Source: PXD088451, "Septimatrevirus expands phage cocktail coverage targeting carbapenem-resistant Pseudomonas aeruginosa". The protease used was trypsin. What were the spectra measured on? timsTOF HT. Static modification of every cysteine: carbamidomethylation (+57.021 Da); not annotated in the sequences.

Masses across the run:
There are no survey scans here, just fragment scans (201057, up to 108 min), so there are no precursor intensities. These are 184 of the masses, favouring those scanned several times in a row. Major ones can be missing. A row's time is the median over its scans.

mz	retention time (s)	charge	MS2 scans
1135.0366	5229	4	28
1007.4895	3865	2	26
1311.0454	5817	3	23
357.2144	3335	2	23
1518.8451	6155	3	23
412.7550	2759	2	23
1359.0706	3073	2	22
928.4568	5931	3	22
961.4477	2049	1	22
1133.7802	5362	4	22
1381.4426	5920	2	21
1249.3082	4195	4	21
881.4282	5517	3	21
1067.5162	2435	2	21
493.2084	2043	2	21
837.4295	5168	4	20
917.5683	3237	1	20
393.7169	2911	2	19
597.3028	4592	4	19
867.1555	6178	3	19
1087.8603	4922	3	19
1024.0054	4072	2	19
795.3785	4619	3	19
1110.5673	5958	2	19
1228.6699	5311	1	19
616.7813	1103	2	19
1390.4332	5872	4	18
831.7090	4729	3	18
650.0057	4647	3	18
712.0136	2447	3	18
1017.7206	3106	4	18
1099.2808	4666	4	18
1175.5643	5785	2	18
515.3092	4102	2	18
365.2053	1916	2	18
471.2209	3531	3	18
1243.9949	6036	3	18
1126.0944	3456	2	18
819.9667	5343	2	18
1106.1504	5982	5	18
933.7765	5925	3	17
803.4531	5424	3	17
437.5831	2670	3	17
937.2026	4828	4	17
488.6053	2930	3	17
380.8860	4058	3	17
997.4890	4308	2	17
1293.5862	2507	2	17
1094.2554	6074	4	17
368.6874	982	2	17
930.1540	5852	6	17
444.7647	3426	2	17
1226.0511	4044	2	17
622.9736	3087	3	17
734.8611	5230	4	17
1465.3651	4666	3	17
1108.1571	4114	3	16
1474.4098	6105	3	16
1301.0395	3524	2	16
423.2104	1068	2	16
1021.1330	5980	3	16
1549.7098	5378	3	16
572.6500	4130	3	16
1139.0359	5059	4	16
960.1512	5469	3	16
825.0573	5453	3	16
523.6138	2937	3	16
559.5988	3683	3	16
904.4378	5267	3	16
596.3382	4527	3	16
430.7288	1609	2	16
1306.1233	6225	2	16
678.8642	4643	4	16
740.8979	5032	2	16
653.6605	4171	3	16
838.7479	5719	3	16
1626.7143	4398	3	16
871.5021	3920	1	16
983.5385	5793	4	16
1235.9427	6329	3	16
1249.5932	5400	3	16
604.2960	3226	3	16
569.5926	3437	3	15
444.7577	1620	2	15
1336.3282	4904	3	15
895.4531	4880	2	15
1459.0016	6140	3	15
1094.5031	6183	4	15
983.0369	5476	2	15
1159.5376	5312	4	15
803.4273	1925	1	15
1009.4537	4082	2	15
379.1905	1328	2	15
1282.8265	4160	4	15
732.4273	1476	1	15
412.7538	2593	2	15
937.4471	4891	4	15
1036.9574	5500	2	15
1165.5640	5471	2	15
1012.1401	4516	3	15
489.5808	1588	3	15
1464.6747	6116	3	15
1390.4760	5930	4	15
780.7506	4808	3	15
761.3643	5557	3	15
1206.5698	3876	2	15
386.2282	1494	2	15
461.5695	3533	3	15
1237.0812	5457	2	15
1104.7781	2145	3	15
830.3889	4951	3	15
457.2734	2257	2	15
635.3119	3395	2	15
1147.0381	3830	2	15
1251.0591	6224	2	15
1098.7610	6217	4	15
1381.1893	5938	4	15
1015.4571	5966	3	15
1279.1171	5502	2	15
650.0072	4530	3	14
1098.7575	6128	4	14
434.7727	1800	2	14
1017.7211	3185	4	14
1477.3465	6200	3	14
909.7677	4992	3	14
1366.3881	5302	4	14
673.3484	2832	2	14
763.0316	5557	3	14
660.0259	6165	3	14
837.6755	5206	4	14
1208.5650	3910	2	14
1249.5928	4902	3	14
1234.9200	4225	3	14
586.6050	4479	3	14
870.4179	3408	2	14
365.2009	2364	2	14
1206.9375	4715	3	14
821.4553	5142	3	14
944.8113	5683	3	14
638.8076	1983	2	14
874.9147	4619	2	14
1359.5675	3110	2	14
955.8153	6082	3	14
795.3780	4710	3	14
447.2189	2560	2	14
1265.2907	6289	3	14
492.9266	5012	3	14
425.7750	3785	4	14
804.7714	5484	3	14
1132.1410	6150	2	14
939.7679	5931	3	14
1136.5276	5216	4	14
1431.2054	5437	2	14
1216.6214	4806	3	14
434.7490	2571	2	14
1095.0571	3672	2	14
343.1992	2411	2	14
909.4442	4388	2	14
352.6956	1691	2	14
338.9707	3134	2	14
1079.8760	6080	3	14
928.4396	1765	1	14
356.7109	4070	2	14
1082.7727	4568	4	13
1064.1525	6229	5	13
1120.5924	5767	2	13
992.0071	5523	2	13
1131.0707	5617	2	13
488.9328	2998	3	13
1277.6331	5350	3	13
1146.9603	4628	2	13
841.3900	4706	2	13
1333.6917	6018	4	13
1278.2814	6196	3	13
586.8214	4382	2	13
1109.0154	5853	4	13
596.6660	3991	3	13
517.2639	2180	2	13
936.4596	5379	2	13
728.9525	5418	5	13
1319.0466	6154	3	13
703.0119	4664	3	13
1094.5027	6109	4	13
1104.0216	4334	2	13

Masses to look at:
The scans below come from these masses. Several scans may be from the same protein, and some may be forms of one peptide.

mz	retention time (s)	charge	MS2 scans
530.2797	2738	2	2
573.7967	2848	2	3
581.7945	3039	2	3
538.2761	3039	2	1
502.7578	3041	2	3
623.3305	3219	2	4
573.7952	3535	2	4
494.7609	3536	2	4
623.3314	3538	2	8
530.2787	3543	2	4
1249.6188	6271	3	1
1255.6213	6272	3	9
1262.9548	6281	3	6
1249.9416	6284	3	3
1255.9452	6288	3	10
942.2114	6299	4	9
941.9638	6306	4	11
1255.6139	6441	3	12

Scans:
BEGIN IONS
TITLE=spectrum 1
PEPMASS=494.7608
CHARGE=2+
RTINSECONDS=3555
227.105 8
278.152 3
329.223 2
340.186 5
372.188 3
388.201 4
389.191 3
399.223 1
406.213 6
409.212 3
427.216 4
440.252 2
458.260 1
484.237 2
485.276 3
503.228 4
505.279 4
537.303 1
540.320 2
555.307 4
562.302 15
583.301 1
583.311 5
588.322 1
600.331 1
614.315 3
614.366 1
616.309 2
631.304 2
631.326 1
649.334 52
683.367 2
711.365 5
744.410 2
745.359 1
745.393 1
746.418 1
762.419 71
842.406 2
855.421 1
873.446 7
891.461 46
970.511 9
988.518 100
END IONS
Assignments: 227.105: b2 | 278.152: y2 | 340.186: b3 | 372.188: SGVQ internal | 388.201: y3-18 | 389.191: y3-17 | 399.223: a4 | 406.213: y3 | 409.212: b4-18 | 427.216: b4 | 484.237: b5 | 505.279: y4 | 562.302: y5 | 583.311: b6 | 631.326: y6-18 | 649.334: y6 | 683.367: a7 | 711.365: b7 | 744.410: y7-18 | 745.393: y7-17 | 762.419: y7 | 842.406: b8 | 873.446: y8-18 | 891.461: y8 | 988.518: precursor
Putative IDs: {"PELSGVQMK": "almost certain, 99%"}
Source protein: Capsid and scaffold protein (A0A6M4B771, Pseudomonas phage Epa15)

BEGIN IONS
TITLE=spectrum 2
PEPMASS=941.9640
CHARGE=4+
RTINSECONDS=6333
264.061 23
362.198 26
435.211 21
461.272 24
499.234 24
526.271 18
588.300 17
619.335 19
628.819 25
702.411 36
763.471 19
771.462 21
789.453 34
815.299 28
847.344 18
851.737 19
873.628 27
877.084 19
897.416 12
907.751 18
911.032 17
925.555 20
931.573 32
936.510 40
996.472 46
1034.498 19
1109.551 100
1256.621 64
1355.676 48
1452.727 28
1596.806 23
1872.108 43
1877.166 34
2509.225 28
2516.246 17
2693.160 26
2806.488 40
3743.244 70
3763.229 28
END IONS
Assignments: 362.198: y3 | 461.272: y4 | 702.411: y6 | 789.453: y7 | 897.416: y18-17^2+ | 936.510: y8 | 996.472: b9 | 1109.551: b10 | 1256.621: b11 | 1355.676: b12 | 1452.727: y14 | 1596.806: y16 | 2509.225: y25
Putative IDs: {"NQEPEDALVLFVEDVNAAVDGSTDGGSVFSQLVQSK": "highly likely, 90%"}
Source protein: Capsid and scaffold protein (A0A6M4B771, Pseudomonas phage Epa15)

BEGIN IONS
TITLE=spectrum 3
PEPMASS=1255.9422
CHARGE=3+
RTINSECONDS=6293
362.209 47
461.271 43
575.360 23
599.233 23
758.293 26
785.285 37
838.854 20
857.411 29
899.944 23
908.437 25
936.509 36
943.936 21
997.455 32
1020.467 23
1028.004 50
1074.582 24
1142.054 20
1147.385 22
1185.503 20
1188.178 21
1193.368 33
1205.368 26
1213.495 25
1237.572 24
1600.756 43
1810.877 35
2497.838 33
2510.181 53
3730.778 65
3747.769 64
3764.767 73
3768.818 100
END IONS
Assignments: 362.209: y3 | 461.271: y4 | 599.233: b5 | 785.285: b7 | 936.509: y8 | 997.455: b9 | 1600.756: b14 | 1810.877: y18
Putative IDs: {"N(deam)QEPEDALVLFVEDVNAAVDGSTDGGSVFSQLVQSK": "about even, 40%", "NQ(deam)EPEDALVLFVEDVNAAVDGSTDGGSVFSQLVQSK": "less likely, 15%"}
Positional isomers that this scan does not fully resolve.
Source protein: Capsid and scaffold protein (A0A6M4B771, Pseudomonas phage Epa15), if the peptide is right

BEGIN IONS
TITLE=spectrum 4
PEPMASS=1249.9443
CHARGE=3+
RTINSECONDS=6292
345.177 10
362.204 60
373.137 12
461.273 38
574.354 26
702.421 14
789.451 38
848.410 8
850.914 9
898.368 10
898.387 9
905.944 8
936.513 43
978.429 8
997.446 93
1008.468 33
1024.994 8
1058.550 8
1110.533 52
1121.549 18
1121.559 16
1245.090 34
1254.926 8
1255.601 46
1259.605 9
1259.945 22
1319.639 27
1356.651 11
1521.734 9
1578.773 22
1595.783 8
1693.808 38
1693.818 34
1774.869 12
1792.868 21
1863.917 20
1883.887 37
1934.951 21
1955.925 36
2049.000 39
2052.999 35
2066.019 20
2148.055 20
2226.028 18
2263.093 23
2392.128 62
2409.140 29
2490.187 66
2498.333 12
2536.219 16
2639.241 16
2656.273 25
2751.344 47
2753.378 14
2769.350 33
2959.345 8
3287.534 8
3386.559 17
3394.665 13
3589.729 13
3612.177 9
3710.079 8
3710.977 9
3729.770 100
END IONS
Assignments: 345.177: y3-17 | 362.204: y3 | 461.273: y4 | 574.354: y5 | 702.421: y6 | 789.451: y7 | 905.944: y18^2+ | 936.513: y8 | 1024.994: y21-18^2+ | 1319.639: y26-18^2+ | 1521.734: y15-18 | 1578.773: y16-18 | 1693.808: y17-18 | 1792.868: y18-18 | 1863.917: y19-18 | 1934.951: y20-18 | 2049.000: y21-18 | 2148.055: y22-18 | 2263.093: y23-18 | 2392.128: y24-18 | 2639.241: y26-17 | 2656.273: y26 | 2751.344: y27-18 | 2769.350: y27 | 2959.345: b29 | 3287.534: b32 | 3386.559: b33
Putative IDs: {"N(-nh3)QEPEDALVLFVEDVNAAVDGSTDGGSVFSQLVQSK": "less likely, 25%", "NQ(-nh3)EPEDALVLFVEDVNAAVDGSTDGGSVFSQLVQSK": "less likely, 10%"}
Positional isomers that this scan does not fully resolve.
Source protein: Capsid and scaffold protein (A0A6M4B771, Pseudomonas phage Epa15), if the peptide is right

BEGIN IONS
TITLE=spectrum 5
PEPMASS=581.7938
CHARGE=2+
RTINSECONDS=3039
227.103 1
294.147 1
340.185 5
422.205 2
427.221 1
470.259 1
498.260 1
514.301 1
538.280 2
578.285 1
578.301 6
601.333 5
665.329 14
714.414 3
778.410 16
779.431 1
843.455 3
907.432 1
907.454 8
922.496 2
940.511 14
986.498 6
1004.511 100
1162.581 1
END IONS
Assignments: 227.103: PE internal | 294.147: y2 | 340.185: PEL internal | 422.205: y3 | 427.221: PELS internal | 470.259: a5 | 498.260: b5 | 514.301: y5-64 | 538.280: y10^2+ | 578.301: y5 | 601.333: y6-64 | 665.329: y6 | 714.414: y7-64 | 778.410: y7 | 843.455: y8-64 | 907.454: y8 | 940.511: y9-64 | 986.498: y9-18 | 1004.511: y9 | 1162.581: precursor
Putative IDs: {"SAPELSGVQM(ox)K": "almost certain, 99%"}
Source protein: Capsid and scaffold protein (A0A6M4B771, Pseudomonas phage Epa15)

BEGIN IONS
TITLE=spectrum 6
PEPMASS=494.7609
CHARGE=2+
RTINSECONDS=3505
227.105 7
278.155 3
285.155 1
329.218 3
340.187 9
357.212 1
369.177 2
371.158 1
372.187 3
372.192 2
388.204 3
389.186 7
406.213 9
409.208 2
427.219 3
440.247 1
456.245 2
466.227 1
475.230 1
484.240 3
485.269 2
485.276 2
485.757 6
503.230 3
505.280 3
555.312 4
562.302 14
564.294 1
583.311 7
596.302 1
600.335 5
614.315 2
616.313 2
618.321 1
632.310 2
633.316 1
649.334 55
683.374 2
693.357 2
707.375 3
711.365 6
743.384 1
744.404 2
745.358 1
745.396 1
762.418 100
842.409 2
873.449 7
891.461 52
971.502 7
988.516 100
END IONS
The same precursor as scan 1. Shared peaks include that scan's b8, y2, y3, y4, y5, y6, y7 and y8.
Assignments: 227.105: b2 | 278.155: y2 | 285.155: GVQ internal | 340.187: b3 | 357.212: LSGV internal | 372.187: SGVQ internal | 388.204: y3-18 | 389.186: y3-17 | 406.213: y3 | 409.208: b4-18 | 427.219: b4 | 456.245: a5 | 466.227: b5-18 | 484.240: b5 | 485.757: precursor-18^2+ | 505.280: y4 | 555.312: a6 | 562.302: y5 | 583.311: b6 | 632.310: y6-17 | 633.316: y6-17 iso1 | 649.334: y6 | 683.374: a7 | 693.357: b7-18 | 711.365: b7 | 744.404: y7-18 | 745.396: y7-17 | 762.418: y7 | 842.409: b8 | 873.449: y8-18 | 891.461: y8 | 988.516: precursor
Putative IDs: {"PELSGVQMK": "almost certain, 99%"}
Source protein: Capsid and scaffold protein (A0A6M4B771, Pseudomonas phage Epa15)

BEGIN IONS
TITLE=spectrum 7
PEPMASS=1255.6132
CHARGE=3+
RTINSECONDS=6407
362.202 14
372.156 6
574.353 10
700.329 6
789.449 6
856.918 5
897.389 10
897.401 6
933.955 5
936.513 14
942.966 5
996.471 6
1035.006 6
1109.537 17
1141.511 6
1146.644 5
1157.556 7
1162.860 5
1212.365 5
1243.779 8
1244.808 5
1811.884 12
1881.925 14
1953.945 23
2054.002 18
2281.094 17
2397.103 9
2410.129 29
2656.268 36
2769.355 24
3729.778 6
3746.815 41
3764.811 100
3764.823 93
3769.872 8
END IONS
The same neutral mass as scan 2, at another charge. Recurring here: scan 2's b9, b10, y3, y7 and y8.
Assignments: 362.202: y3 | 372.156: b3 | 574.353: y5 | 789.449: y7 | 897.389: b8 | 936.513: y8 | 996.471: b9 | 1109.537: b10 | 1881.925: y19 | 2054.002: b19 | 2281.094: y23 | 2397.103: b23-17 | 2410.129: y24 | 2656.268: y26 | 2769.355: y27 | 3764.811: precursor
Putative IDs: {"NQEPEDALVLFVEDVNAAVDGSTDGGSVFSQLVQSK": "highly likely, 90%"}
Source protein: Capsid and scaffold protein (A0A6M4B771, Pseudomonas phage Epa15)

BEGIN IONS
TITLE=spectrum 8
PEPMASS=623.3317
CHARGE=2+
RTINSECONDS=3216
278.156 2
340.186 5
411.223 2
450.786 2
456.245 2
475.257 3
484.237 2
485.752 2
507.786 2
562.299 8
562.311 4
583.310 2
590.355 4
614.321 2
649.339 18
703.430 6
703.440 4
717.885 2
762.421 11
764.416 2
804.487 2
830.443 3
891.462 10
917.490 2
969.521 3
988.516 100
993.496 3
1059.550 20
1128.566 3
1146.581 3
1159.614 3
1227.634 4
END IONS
Against scan 6, the neutral mass is about 257.14 Da heavier. Shared peaks include scan 6's y2, y5, y6, y7 and y8. Shifted by that mass: scan 6's b2 to 484.237 (b5 here).
Assignments: 278.156: y2 | 340.186: PEL internal | 411.223: APEL internal | 456.245: a5 | 484.237: b5 | 485.752: y9-18^2+ | 562.299: y5 | 583.310: PELSGV internal | 614.321: precursor-18^2+ | 649.339: y6 | 762.421: y7 | 891.462: y8 | 988.516: y9 | 1059.550: y10 | 1128.566: y11-18 | 1146.581: y11
Putative IDs: {"VSAPELSGVQMK": "almost certain, 99%"}
Source protein: Capsid and scaffold protein (A0A6M4B771, Pseudomonas phage Epa15)

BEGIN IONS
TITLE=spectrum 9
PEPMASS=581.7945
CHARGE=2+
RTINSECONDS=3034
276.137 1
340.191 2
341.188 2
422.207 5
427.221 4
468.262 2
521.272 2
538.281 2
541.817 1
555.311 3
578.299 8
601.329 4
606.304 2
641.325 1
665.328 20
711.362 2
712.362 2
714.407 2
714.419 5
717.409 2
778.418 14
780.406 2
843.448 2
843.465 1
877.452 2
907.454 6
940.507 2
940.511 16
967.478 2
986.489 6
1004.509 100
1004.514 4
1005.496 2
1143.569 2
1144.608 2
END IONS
The same precursor as scan 5 and at about the same time. Shared peaks include that scan's y3, y5, y6, y7, y8, y9 and y10^2+.
Assignments: 276.137: y2-18 | 422.207: y3 | 427.221: PELS internal | 521.272: y4 | 538.281: y10^2+ | 578.299: y5 | 601.329: y6-64 | 665.328: y6 | 714.419: y7-64 | 778.418: y7 | 907.454: y8 | 940.511: y9-64 | 986.489: y9-18 | 1004.509: y9
Putative IDs: {"SAPELSGVQM(ox)K": "almost certain, 99%"}
Source protein: Capsid and scaffold protein (A0A6M4B771, Pseudomonas phage Epa15)

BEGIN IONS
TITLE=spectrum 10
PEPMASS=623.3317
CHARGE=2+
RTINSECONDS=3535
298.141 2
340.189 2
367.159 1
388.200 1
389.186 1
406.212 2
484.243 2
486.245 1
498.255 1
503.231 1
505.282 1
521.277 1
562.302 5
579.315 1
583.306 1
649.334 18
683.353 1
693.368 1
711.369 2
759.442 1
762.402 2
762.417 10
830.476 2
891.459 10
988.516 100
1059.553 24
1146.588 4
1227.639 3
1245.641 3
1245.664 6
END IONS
Same precursor as scan 8, but 5 min later. Shared peaks include that scan's b5, y5, y6, y7, y8, y9, y10 and y11.
Assignments: 298.141: APE internal | 340.189: PEL internal | 388.200: y3-18 | 389.186: y3-17 | 406.212: y3 | 484.243: b5 | 486.245: y9-17^2+ | 505.282: y4 | 521.277: y10-18^2+ | 562.302: y5 | 579.315: b6-18 | 583.306: PELSGV internal | 649.334: y6 | 762.417: y7 | 891.459: y8 | 988.516: y9 | 1059.553: y10 | 1146.588: y11
Putative IDs: {"VSAPELSGVQMK": "almost certain, 99%"}
Source protein: Capsid and scaffold protein (A0A6M4B771, Pseudomonas phage Epa15)

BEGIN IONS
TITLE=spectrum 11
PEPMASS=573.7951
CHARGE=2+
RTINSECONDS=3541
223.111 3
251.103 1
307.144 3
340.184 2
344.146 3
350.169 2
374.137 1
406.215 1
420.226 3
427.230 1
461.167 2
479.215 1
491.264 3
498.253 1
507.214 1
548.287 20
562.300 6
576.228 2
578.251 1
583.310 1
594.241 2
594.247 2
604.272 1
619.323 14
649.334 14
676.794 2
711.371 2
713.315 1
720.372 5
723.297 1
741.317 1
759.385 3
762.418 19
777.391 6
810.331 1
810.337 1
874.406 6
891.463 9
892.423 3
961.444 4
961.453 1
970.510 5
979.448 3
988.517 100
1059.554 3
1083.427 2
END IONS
Relative to scan 5, the neutral mass is about 16.00 Da lighter. The peaks in common include scan 5's b5. Moved by the same mass: scan 5's y3 to 406.215, y5 to 562.300, y6 to 649.334, y7 to 762.418, y8 to 891.463.
Assignments: 406.215: y3 | 498.253: b5 | 562.300: y5 | 583.310: PELSGV internal | 649.334: y6 | 762.418: y7 | 891.463: y8 | 970.510: y9-18 | 988.517: y9 | 1059.554: y10
Putative IDs: {"SAPELSGVQMK": "almost certain, 99%"}
Source protein: Capsid and scaffold protein (A0A6M4B771, Pseudomonas phage Epa15)

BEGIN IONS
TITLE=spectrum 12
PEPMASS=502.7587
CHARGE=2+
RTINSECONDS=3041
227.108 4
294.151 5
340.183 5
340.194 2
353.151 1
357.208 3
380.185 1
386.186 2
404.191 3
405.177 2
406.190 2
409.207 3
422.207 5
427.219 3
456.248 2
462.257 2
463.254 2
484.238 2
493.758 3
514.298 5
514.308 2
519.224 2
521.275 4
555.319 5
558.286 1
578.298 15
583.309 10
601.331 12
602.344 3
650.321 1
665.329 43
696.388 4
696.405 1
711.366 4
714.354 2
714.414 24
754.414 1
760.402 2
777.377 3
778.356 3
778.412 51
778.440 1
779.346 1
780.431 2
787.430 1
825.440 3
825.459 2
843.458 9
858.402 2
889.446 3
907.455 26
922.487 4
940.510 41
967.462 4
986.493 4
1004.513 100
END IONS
Relative to scan 6, the neutral mass is about 16.00 Da heavier. The peaks in common include scan 6's b3, b4, b5, b6 and b7. Moved by the same mass: scan 6's b8 to 858.402, y2 to 294.151, y3 to 422.207, y4 to 521.275, y5 to 578.298.
Assignments: 294.151: y2 | 340.183: b3 | 405.177: y3-17 | 409.207: b4-18 | 422.207: y3 | 427.219: b4 | 456.248: a5 | 484.238: b5 | 514.298: y5-64 | 521.275: y4 | 578.298: y5 | 583.309: b6 | 601.331: y6-64 | 665.329: y6 | 711.366: b7 | 714.414: y7-64 | 760.402: y7-18 | 778.412: y7 | 843.458: y8-64 | 858.402: b8 | 889.446: y8-18 | 907.455: y8 | 1004.513: precursor
Putative IDs: {"PELSGVQM(ox)K": "almost certain, 99%"}
Source protein: Capsid and scaffold protein (A0A6M4B771, Pseudomonas phage Epa15)

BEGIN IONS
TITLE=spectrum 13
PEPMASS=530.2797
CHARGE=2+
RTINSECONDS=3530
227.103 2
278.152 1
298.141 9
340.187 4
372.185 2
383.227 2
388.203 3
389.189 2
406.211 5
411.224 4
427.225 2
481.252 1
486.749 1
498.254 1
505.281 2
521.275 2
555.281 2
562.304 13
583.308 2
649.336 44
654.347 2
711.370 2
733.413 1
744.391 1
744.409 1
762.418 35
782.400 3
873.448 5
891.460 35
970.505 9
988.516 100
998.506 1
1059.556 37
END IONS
Against scan 6, the neutral mass is about 71.04 Da heavier. Recurring here: that scan's y2, y3, y4, y5, y6, y7 and y8. Moved by the same mass: scan 6's b2 to 298.141 (b3 here), b3 to 411.224 (b4 here), b4 to 498.254 (b5 here), b5 to 555.281 (b6 here), b6 to 654.347 (b7 here).
Assignments: 227.103: PE internal | 278.152: y2 | 298.141: b3 | 340.187: PEL internal | 372.185: SGVQ internal | 383.227: a4 | 388.203: y3-18 | 389.189: y3-17 | 406.211: y3 | 411.224: b4 | 498.254: b5 | 505.281: y4 | 521.275: precursor-18^2+ | 555.281: b6 | 562.304: y5 | 583.308: PELSGV internal | 649.336: y6 | 654.347: b7 | 744.409: y7-18 | 762.418: y7 | 782.400: b8 | 873.448: y8-18 | 891.460: y8 | 970.505: y9-18 | 988.516: y9 | 1059.556: precursor
Putative IDs: {"APELSGVQMK": "almost certain, 99%"}
Source protein: Capsid and scaffold protein (A0A6M4B771, Pseudomonas phage Epa15)

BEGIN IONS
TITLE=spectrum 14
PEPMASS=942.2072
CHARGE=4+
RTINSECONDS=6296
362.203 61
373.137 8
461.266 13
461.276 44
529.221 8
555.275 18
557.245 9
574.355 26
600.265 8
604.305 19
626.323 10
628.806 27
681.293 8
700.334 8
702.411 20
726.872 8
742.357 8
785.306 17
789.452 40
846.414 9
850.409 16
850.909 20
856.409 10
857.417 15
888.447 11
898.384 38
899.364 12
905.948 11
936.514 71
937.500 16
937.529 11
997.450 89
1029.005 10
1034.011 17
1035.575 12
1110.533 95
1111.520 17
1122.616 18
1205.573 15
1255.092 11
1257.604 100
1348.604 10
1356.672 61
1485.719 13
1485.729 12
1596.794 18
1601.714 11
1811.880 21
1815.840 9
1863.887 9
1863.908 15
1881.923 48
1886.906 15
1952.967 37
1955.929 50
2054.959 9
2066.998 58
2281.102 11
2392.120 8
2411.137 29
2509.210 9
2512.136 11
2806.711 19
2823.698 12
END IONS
Relative to scan 2, this peptide measures about 0.97 Da heavier. The peaks in common include scan 2's y3, y4, y6, y7, y8, y16 and y25. Moved by the same mass: that scan's b9 to 997.450, b10 to 1110.533, b11 to 1257.604, b12 to 1356.672.
Assignments: 362.203: y3 | 373.137: b3 | 461.276: y4 | 574.355: y5 | 702.411: y6 | 726.872: y14^2+ | 785.306: b7 | 789.452: y7 | 856.409: y17^2+ | 898.384: b8 | 905.948: y18^2+ | 936.514: y8 | 997.450: b9 | 1034.011: y21^2+ | 1035.575: y9 | 1110.533: b10 | 1122.616: y10 | 1205.573: y24^2+ | 1255.092: y25^2+ | 1257.604: b11 | 1356.672: b12 | 1485.719: b13 | 1596.794: y16 | 1863.908: y19-18 | 1881.923: y19 | 1952.967: y20 | 1955.929: b18 | 2066.998: y21 | 2281.102: y23 | 2392.120: y24-18 | 2509.210: y25 | 2512.136: b24-18
Putative IDs: {"N(deam)QEPEDALVLFVEDVNAAVDGSTDGGSVFSQLVQSK": "more likely than not, 75%", "NQ(deam)EPEDALVLFVEDVNAAVDGSTDGGSVFSQLVQSK": "less likely, 20%"}
Positional isomers that this scan does not fully resolve.
Source protein: Capsid and scaffold protein (A0A6M4B771, Pseudomonas phage Epa15)

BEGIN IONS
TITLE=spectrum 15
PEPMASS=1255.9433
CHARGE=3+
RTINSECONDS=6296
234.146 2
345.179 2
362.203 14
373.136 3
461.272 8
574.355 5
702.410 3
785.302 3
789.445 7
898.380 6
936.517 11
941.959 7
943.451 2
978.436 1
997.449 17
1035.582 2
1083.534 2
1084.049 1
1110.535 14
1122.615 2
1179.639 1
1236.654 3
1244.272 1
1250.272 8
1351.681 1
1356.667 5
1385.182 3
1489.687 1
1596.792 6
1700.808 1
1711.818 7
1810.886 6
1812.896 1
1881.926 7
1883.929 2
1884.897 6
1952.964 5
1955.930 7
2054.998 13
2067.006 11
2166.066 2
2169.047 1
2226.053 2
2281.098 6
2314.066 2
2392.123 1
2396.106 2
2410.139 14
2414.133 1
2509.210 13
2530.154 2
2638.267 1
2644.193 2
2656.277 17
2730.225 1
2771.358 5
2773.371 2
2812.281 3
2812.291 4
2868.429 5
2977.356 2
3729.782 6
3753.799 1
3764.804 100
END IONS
Compared with scan 2, the neutral mass is about 0.98 Da heavier. Shared peaks include scan 2's y3, y4, y6, y7, y8, y16 and y25. Moved by the same mass: that scan's b9 to 997.449, b10 to 1110.535, b12 to 1356.667.
Assignments: 234.146: y2 | 345.179: y3-17 | 362.203: y3 | 373.136: b3 | 461.272: y4 | 574.355: y5 | 702.410: y6 | 785.302: b7 | 789.445: y7 | 898.380: b8 | 936.517: y8 | 997.449: b9 | 1035.582: y9 | 1083.534: y22^2+ | 1110.535: b10 | 1122.615: y10 | 1179.639: y11 | 1236.654: y12 | 1250.272: precursor-17^3+ | 1351.681: y13 | 1356.667: b12 | 1385.182: y27^2+ | 1596.792: y16 | 1711.818: y17 | 1810.886: y18 | 1881.926: y19 | 1884.897: b17 | 1952.964: y20 | 1955.930: b18 | 2054.998: b19 | 2067.006: y21 | 2166.066: y22 | 2281.098: y23 | 2314.066: b22 | 2392.123: y24-18 | 2410.139: y24 | 2509.210: y25 | 2530.154: b24 | 2638.267: y26-18 | 2644.193: b26 | 2656.277: y26 | 2812.281: b28-18 | 2868.429: y28 | 2977.356: b29
Putative IDs: {"N(deam)QEPEDALVLFVEDVNAAVDGSTDGGSVFSQLVQSK": "highly likely, 90%", "NQ(deam)EPEDALVLFVEDVNAAVDGSTDGGSVFSQLVQSK": "less likely, 5%"}
Positional isomers that this scan does not fully resolve.
Source protein: Capsid and scaffold protein (A0A6M4B771, Pseudomonas phage Epa15)

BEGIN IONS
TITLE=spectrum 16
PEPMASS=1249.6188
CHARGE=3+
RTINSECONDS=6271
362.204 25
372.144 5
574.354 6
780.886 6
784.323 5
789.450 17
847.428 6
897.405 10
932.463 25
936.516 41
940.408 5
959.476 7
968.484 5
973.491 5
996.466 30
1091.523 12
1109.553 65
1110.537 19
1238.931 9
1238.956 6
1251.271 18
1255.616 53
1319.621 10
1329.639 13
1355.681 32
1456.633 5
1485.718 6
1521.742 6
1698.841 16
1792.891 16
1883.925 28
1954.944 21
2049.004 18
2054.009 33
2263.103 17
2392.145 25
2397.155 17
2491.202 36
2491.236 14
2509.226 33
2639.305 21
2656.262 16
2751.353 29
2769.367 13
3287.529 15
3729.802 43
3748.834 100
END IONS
Assignments: 362.204: y3 | 574.354: y5 | 780.886: y16-18^2+ | 784.323: b7 | 789.450: y7 | 897.405: b8 | 932.463: y19^2+ | 936.516: y8 | 959.476: y20-17^2+ | 996.466: b9 | 1091.523: b10-18 | 1109.553: b10 | 1319.621: y26^2+ | 1355.681: b12 | 1521.742: y15 | 1698.841: b15 | 1792.891: y18 | 1883.925: b17 | 1954.944: b18 | 2049.004: y21 | 2054.009: b19 | 2263.103: y23 | 2392.145: y24 | 2491.202: y25 | 2751.353: y27
Putative IDs: {"NQEPEDALVLFVEDVNAAVDGST(-h2o)DGGSVFSQLVQSK": "less likely, 10%", "NQEPEDALVLFVEDVNAAVDGSTD(-h2o)GGSVFSQLVQSK": "less likely, 10%", "NQEPEDALVLFVEDVNAAVDGS(-h2o)TDGGSVFSQLVQSK": "less likely, 5%", "NQEPEDALVLFVEDVNAAVDGSTDGGS(-h2o)VFSQLVQSK": "less likely, 5%"}
Positional isomers that this scan does not fully resolve.
Source protein: Capsid and scaffold protein (A0A6M4B771, Pseudomonas phage Epa15), if the peptide is right

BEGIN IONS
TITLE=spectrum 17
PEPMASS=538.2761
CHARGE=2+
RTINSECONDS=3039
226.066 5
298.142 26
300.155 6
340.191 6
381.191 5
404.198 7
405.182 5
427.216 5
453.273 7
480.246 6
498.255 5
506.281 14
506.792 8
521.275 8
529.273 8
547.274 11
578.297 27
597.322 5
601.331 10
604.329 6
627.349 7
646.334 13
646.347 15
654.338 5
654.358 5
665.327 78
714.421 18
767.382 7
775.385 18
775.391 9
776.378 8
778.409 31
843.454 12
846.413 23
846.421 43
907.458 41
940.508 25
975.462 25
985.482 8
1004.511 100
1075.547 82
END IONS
Against scan 13, the neutral mass is about 15.99 Da heavier. The peaks in common include scan 13's b3, b5 and b7. Moved by the same mass: that scan's y4 to 521.275, y5 to 578.297, y6 to 665.327, y7 to 778.409, y8 to 907.458.
Assignments: 298.142: b3 | 381.191: y7-17^2+ | 404.198: y3-18 | 405.182: y3-17 | 427.216: PELS internal | 480.246: b5-18 | 498.255: b5 | 521.275: y4 | 529.273: precursor-18^2+ | 578.297: y5 | 601.331: y6-64 | 654.338: b7 | 665.327: y6 | 778.409: y7 | 843.454: y8-64 | 907.458: y8 | 940.508: y9-64 | 1004.511: y9 | 1075.547: precursor
Putative IDs: {"APELSGVQM(ox)K": "almost certain, 99%"}
Source protein: Capsid and scaffold protein (A0A6M4B771, Pseudomonas phage Epa15)

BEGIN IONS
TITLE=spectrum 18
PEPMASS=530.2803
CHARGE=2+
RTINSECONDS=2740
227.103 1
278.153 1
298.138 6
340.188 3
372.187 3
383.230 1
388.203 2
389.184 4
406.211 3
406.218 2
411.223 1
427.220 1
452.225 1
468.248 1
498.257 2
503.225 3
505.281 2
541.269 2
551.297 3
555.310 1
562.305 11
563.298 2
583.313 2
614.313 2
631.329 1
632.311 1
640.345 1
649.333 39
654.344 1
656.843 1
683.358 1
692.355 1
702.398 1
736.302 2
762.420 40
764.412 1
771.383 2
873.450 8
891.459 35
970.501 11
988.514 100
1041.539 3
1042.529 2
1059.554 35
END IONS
The same precursor as scan 13, but 13 min earlier. Shared peaks include that scan's y2, y3, y4, y5, y6, y7, y8 and y9.
Assignments: 227.103: PE internal | 278.153: y2 | 298.138: b3 | 340.188: PEL internal | 372.187: SGVQ internal | 383.230: a4 | 388.203: y3-18 | 389.184: y3-17 | 406.211: y3 | 411.223: b4 | 427.220: PELS internal | 498.257: b5 | 505.281: y4 | 562.305: y5 | 631.329: y6-18 | 632.311: y6-17 | 649.333: y6 | 654.344: b7 | 762.420: y7 | 873.450: y8-18 | 891.459: y8 | 970.501: y9-18 | 988.514: y9 | 1059.554: precursor
Putative IDs: {"APELSGVQMK": "almost certain, 99%"}
Source protein: Capsid and scaffold protein (A0A6M4B771, Pseudomonas phage Epa15)

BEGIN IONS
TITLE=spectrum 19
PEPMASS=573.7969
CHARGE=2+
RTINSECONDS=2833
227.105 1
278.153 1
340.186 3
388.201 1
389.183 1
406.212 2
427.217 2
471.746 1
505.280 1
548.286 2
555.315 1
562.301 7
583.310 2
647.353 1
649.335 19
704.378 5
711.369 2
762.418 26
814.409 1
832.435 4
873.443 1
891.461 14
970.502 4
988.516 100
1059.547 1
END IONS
The same precursor as scan 11, but 12 min earlier. Recurring here: scan 11's y3, y5, y6, y7, y8, y9 and y10.
Assignments: 227.105: PE internal | 278.153: y2 | 340.186: PEL internal | 388.201: y3-18 | 389.183: y3-17 | 406.212: y3 | 427.217: PELS internal | 505.280: y4 | 562.301: y5 | 583.310: PELSGV internal | 649.335: y6 | 762.418: y7 | 873.443: y8-18 | 891.461: y8 | 970.502: y9-18 | 988.516: y9 | 1059.547: y10
Putative IDs: {"SAPELSGVQMK": "almost certain, 99%"}
Source protein: Capsid and scaffold protein (A0A6M4B771, Pseudomonas phage Epa15)

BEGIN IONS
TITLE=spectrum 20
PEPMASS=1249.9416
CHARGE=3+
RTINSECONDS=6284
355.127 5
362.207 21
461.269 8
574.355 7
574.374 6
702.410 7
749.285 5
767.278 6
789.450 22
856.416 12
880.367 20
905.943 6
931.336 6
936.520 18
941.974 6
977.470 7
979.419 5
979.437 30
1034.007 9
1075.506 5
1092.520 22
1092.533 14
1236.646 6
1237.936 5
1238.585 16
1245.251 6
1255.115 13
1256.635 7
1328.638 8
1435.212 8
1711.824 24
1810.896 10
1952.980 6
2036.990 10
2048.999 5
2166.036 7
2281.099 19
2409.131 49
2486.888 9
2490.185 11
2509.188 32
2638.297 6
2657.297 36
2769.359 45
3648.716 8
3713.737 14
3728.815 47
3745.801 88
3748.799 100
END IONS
Relative to scan 7, the neutral mass is about 17.01 Da lighter. The peaks in common include scan 7's y3, y5, y7, y8, y23 and y27. Moved by the same mass: scan 7's b8 to 880.367, b9 to 979.437, b10 to 1092.520, b19 to 2036.990.
Assignments: 355.127: b3 | 362.207: y3 | 461.269: y4 | 574.355: y5 | 702.410: y6 | 749.285: b7-18 | 767.278: b7 | 789.450: y7 | 856.416: y17^2+ | 880.367: b8 | 905.943: y18^2+ | 936.520: y8 | 979.437: b9 | 1034.007: y21^2+ | 1075.506: b10-17 | 1092.520: b10 | 1236.646: y12 | 1255.115: y25^2+ | 1328.638: y26^2+ | 1711.824: y17 | 1810.896: y18 | 1952.980: y20 | 2036.990: b19 | 2048.999: y21-18 | 2166.036: y22 | 2281.099: y23 | 2509.188: y25 | 2638.297: y26-18 | 2769.359: y27
Putative IDs: {"N(-nh3)QEPEDALVLFVEDVNAAVDGSTDGGSVFSQLVQSK": "about even, 50%", "NQ(-nh3)EPEDALVLFVEDVNAAVDGSTDGGSVFSQLVQSK": "less likely, 20%"}
Positional isomers that this scan does not fully resolve.
Source protein: Capsid and scaffold protein (A0A6M4B771, Pseudomonas phage Epa15), if the peptide is right

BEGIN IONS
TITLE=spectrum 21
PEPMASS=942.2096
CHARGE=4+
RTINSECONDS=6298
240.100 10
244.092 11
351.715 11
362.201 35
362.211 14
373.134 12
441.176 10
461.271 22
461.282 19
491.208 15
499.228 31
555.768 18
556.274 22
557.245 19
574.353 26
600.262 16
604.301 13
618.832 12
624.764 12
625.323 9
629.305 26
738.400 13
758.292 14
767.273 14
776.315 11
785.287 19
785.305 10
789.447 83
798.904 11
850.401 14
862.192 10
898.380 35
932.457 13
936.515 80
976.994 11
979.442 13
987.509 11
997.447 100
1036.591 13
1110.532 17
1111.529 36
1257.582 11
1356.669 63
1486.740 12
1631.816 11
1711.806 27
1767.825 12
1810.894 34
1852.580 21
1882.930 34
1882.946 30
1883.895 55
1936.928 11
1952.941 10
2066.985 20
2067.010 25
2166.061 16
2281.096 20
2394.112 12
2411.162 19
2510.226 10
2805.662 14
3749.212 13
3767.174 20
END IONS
The same neutral mass as scan 15, in a different charge state and at about the same time. The peaks in common include scan 15's y7, y8, y17, y18, y20, y21, y22 and y23.
Assignments: 244.092: b2 | 351.715: y6^2+ | 362.201: y3 | 373.134: b3 | 461.271: y4 | 574.353: y5 | 618.832: y12^2+ | 625.323: PEDALV internal | 767.273: b7-18 | 785.287: b7 | 789.447: y7 | 798.904: y16^2+ | 898.380: b8 | 932.457: y19-18^2+ | 936.515: y8 | 976.994: y20^2+ | 979.442: b9-18 | 997.447: b9 | 1110.532: b10 | 1257.582: b11 | 1356.669: b12 | 1711.806: y17 | 1810.894: y18 | 1952.941: y20 | 2067.010: y21 | 2166.061: y22 | 2281.096: y23
Putative IDs: {"N(deam)QEPEDALVLFVEDVNAAVDGSTDGGSVFSQLVQSK": "highly likely, 85%", "NQ(deam)EPEDALVLFVEDVNAAVDGSTDGGSVFSQLVQSK": "less likely, 15%"}
Positional isomers that this scan does not fully resolve.
Source protein: Capsid and scaffold protein (A0A6M4B771, Pseudomonas phage Epa15)

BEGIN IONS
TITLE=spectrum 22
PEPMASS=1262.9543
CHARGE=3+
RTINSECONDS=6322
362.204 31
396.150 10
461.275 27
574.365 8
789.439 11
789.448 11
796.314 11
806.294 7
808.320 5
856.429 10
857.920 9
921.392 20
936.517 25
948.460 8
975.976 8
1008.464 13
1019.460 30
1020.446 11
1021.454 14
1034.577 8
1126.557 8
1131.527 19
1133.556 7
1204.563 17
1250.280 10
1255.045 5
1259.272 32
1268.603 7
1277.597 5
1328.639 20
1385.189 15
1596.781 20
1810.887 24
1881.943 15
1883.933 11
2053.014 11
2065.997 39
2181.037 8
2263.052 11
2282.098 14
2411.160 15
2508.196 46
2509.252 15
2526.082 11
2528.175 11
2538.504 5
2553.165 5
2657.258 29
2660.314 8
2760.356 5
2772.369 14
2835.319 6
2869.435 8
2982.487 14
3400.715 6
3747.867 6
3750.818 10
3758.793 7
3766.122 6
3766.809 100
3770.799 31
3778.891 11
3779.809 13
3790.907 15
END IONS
Assignments: 362.204: y3 | 461.275: y4 | 574.365: y5 | 789.448: y7 | 806.294: b7 | 936.517: y8 | 1131.527: b10 | 1328.639: y26^2+ | 1385.189: y27^2+ | 1596.781: y16 | 1810.887: y18 | 1881.943: y19 | 2263.052: y23-18 | 2509.252: y25
Putative IDs: {"NQEPEDALVLFVEDVNAAVDGSTDGGSVFSQLVQSK plus a sodium ion in place of a proton (+21.982 Da), site not determined": "about even, 40%"}
Source protein: Capsid and scaffold protein (A0A6M4B771, Pseudomonas phage Epa15), if the peptide is right

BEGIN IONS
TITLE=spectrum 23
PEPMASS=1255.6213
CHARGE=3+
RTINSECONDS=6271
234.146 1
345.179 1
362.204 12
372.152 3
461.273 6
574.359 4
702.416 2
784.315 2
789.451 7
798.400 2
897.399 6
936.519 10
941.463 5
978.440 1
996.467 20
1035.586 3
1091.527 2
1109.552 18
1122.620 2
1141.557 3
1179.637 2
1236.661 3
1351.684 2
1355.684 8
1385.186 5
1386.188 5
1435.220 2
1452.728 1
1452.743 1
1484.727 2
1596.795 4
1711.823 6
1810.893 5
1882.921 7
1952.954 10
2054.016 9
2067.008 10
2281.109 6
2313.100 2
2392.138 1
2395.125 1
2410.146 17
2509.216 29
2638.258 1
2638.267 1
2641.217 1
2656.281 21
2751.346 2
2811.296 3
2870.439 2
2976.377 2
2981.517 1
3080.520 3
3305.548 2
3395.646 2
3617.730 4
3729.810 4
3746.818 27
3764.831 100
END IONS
Same neutral mass as scan 2, at another charge. Shared peaks include that scan's y3, y4, y6, y7, y8, y14, y16 and y25.
Assignments: 234.146: y2 | 345.179: y3-17 | 362.204: y3 | 372.152: b3 | 461.273: y4 | 574.359: y5 | 702.416: y6 | 784.315: b7 | 789.451: y7 | 897.399: b8 | 936.519: y8 | 941.463: y19^2+ | 996.467: b9 | 1035.586: y9 | 1109.552: b10 | 1122.620: y10 | 1179.637: y11 | 1236.661: y12 | 1351.684: y13 | 1355.684: b12 | 1385.186: y27^2+ | 1452.728: y14 | 1484.727: b13 | 1596.795: y16 | 1711.823: y17 | 1810.893: y18 | 1882.921: precursor^2+ | 1952.954: y20 | 2054.016: b19 | 2067.008: y21 | 2281.109: y23 | 2313.100: b22 | 2392.138: y24-18 | 2410.146: y24 | 2509.216: y25 | 2638.267: y26-18 | 2656.281: y26 | 2751.346: y27-18 | 2811.296: b28-18 | 2976.377: b29 | 2981.517: y29 | 3764.831: precursor
Putative IDs: {"NQEPEDALVLFVEDVNAAVDGSTDGGSVFSQLVQSK": "almost certain, 99%"}
Source protein: Capsid and scaffold protein (A0A6M4B771, Pseudomonas phage Epa15)

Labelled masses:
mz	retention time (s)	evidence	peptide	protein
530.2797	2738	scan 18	APELSGVQMK	Capsid and scaffold protein (A0A6M4B771)
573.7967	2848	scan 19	SAPELSGVQMK	Capsid and scaffold protein (A0A6M4B771)
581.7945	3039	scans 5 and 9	SAPELSGVQM(ox)K	Capsid and scaffold protein (A0A6M4B771)
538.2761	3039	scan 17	APELSGVQM(ox)K	Capsid and scaffold protein (A0A6M4B771)
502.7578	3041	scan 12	PELSGVQM(ox)K	Capsid and scaffold protein (A0A6M4B771)
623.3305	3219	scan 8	VSAPELSGVQMK	Capsid and scaffold protein (A0A6M4B771)
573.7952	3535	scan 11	SAPELSGVQMK	Capsid and scaffold protein (A0A6M4B771)
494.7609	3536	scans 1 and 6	PELSGVQMK	Capsid and scaffold protein (A0A6M4B771)
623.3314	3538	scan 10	VSAPELSGVQMK	Capsid and scaffold protein (A0A6M4B771)
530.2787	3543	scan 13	APELSGVQMK	Capsid and scaffold protein (A0A6M4B771)
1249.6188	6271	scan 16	NQEPEDALVLFVEDVNAAVDGST(-h2o)DGGSVFSQLVQSK (only a guess)	Capsid and scaffold protein (A0A6M4B771), if the peptide is right
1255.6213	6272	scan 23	NQEPEDALVLFVEDVNAAVDGSTDGGSVFSQLVQSK	Capsid and scaffold protein (A0A6M4B771)
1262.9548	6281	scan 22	NQEPEDALVLFVEDVNAAVDGSTDGGSVFSQLVQSK, carrying a sodium ion in place of a proton (+21.982 Da) at an undetermined site (only a guess)	Capsid and scaffold protein (A0A6M4B771), if the peptide is right
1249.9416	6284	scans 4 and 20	N(-nh3)QEPEDALVLFVEDVNAAVDGSTDGGSVFSQLVQSK (uncertain)	Capsid and scaffold protein (A0A6M4B771), if the peptide is right
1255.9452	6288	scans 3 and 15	N(deam)QEPEDALVLFVEDVNAAVDGSTDGGSVFSQLVQSK (site uncertain)	Capsid and scaffold protein (A0A6M4B771)
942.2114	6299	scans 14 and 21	N(deam)QEPEDALVLFVEDVNAAVDGSTDGGSVFSQLVQSK (site uncertain)	Capsid and scaffold protein (A0A6M4B771)
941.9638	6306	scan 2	NQEPEDALVLFVEDVNAAVDGSTDGGSVFSQLVQSK	Capsid and scaffold protein (A0A6M4B771)
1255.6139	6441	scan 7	NQEPEDALVLFVEDVNAAVDGSTDGGSVFSQLVQSK	Capsid and scaffold protein (A0A6M4B771)

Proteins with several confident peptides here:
- Scans 1, 2, 5, 6, 7, 8, 9, 10, 11, 12, 13, 14, 15, 17, 18, 19, 21 and 23: 5 peptides of Capsid and scaffold protein (A0A6M4B771, Pseudomonas phage Epa15). These scans cover residues 297-344 of its 382 residues. Scans 3, 4, 16, 20 and 22 may belong here too.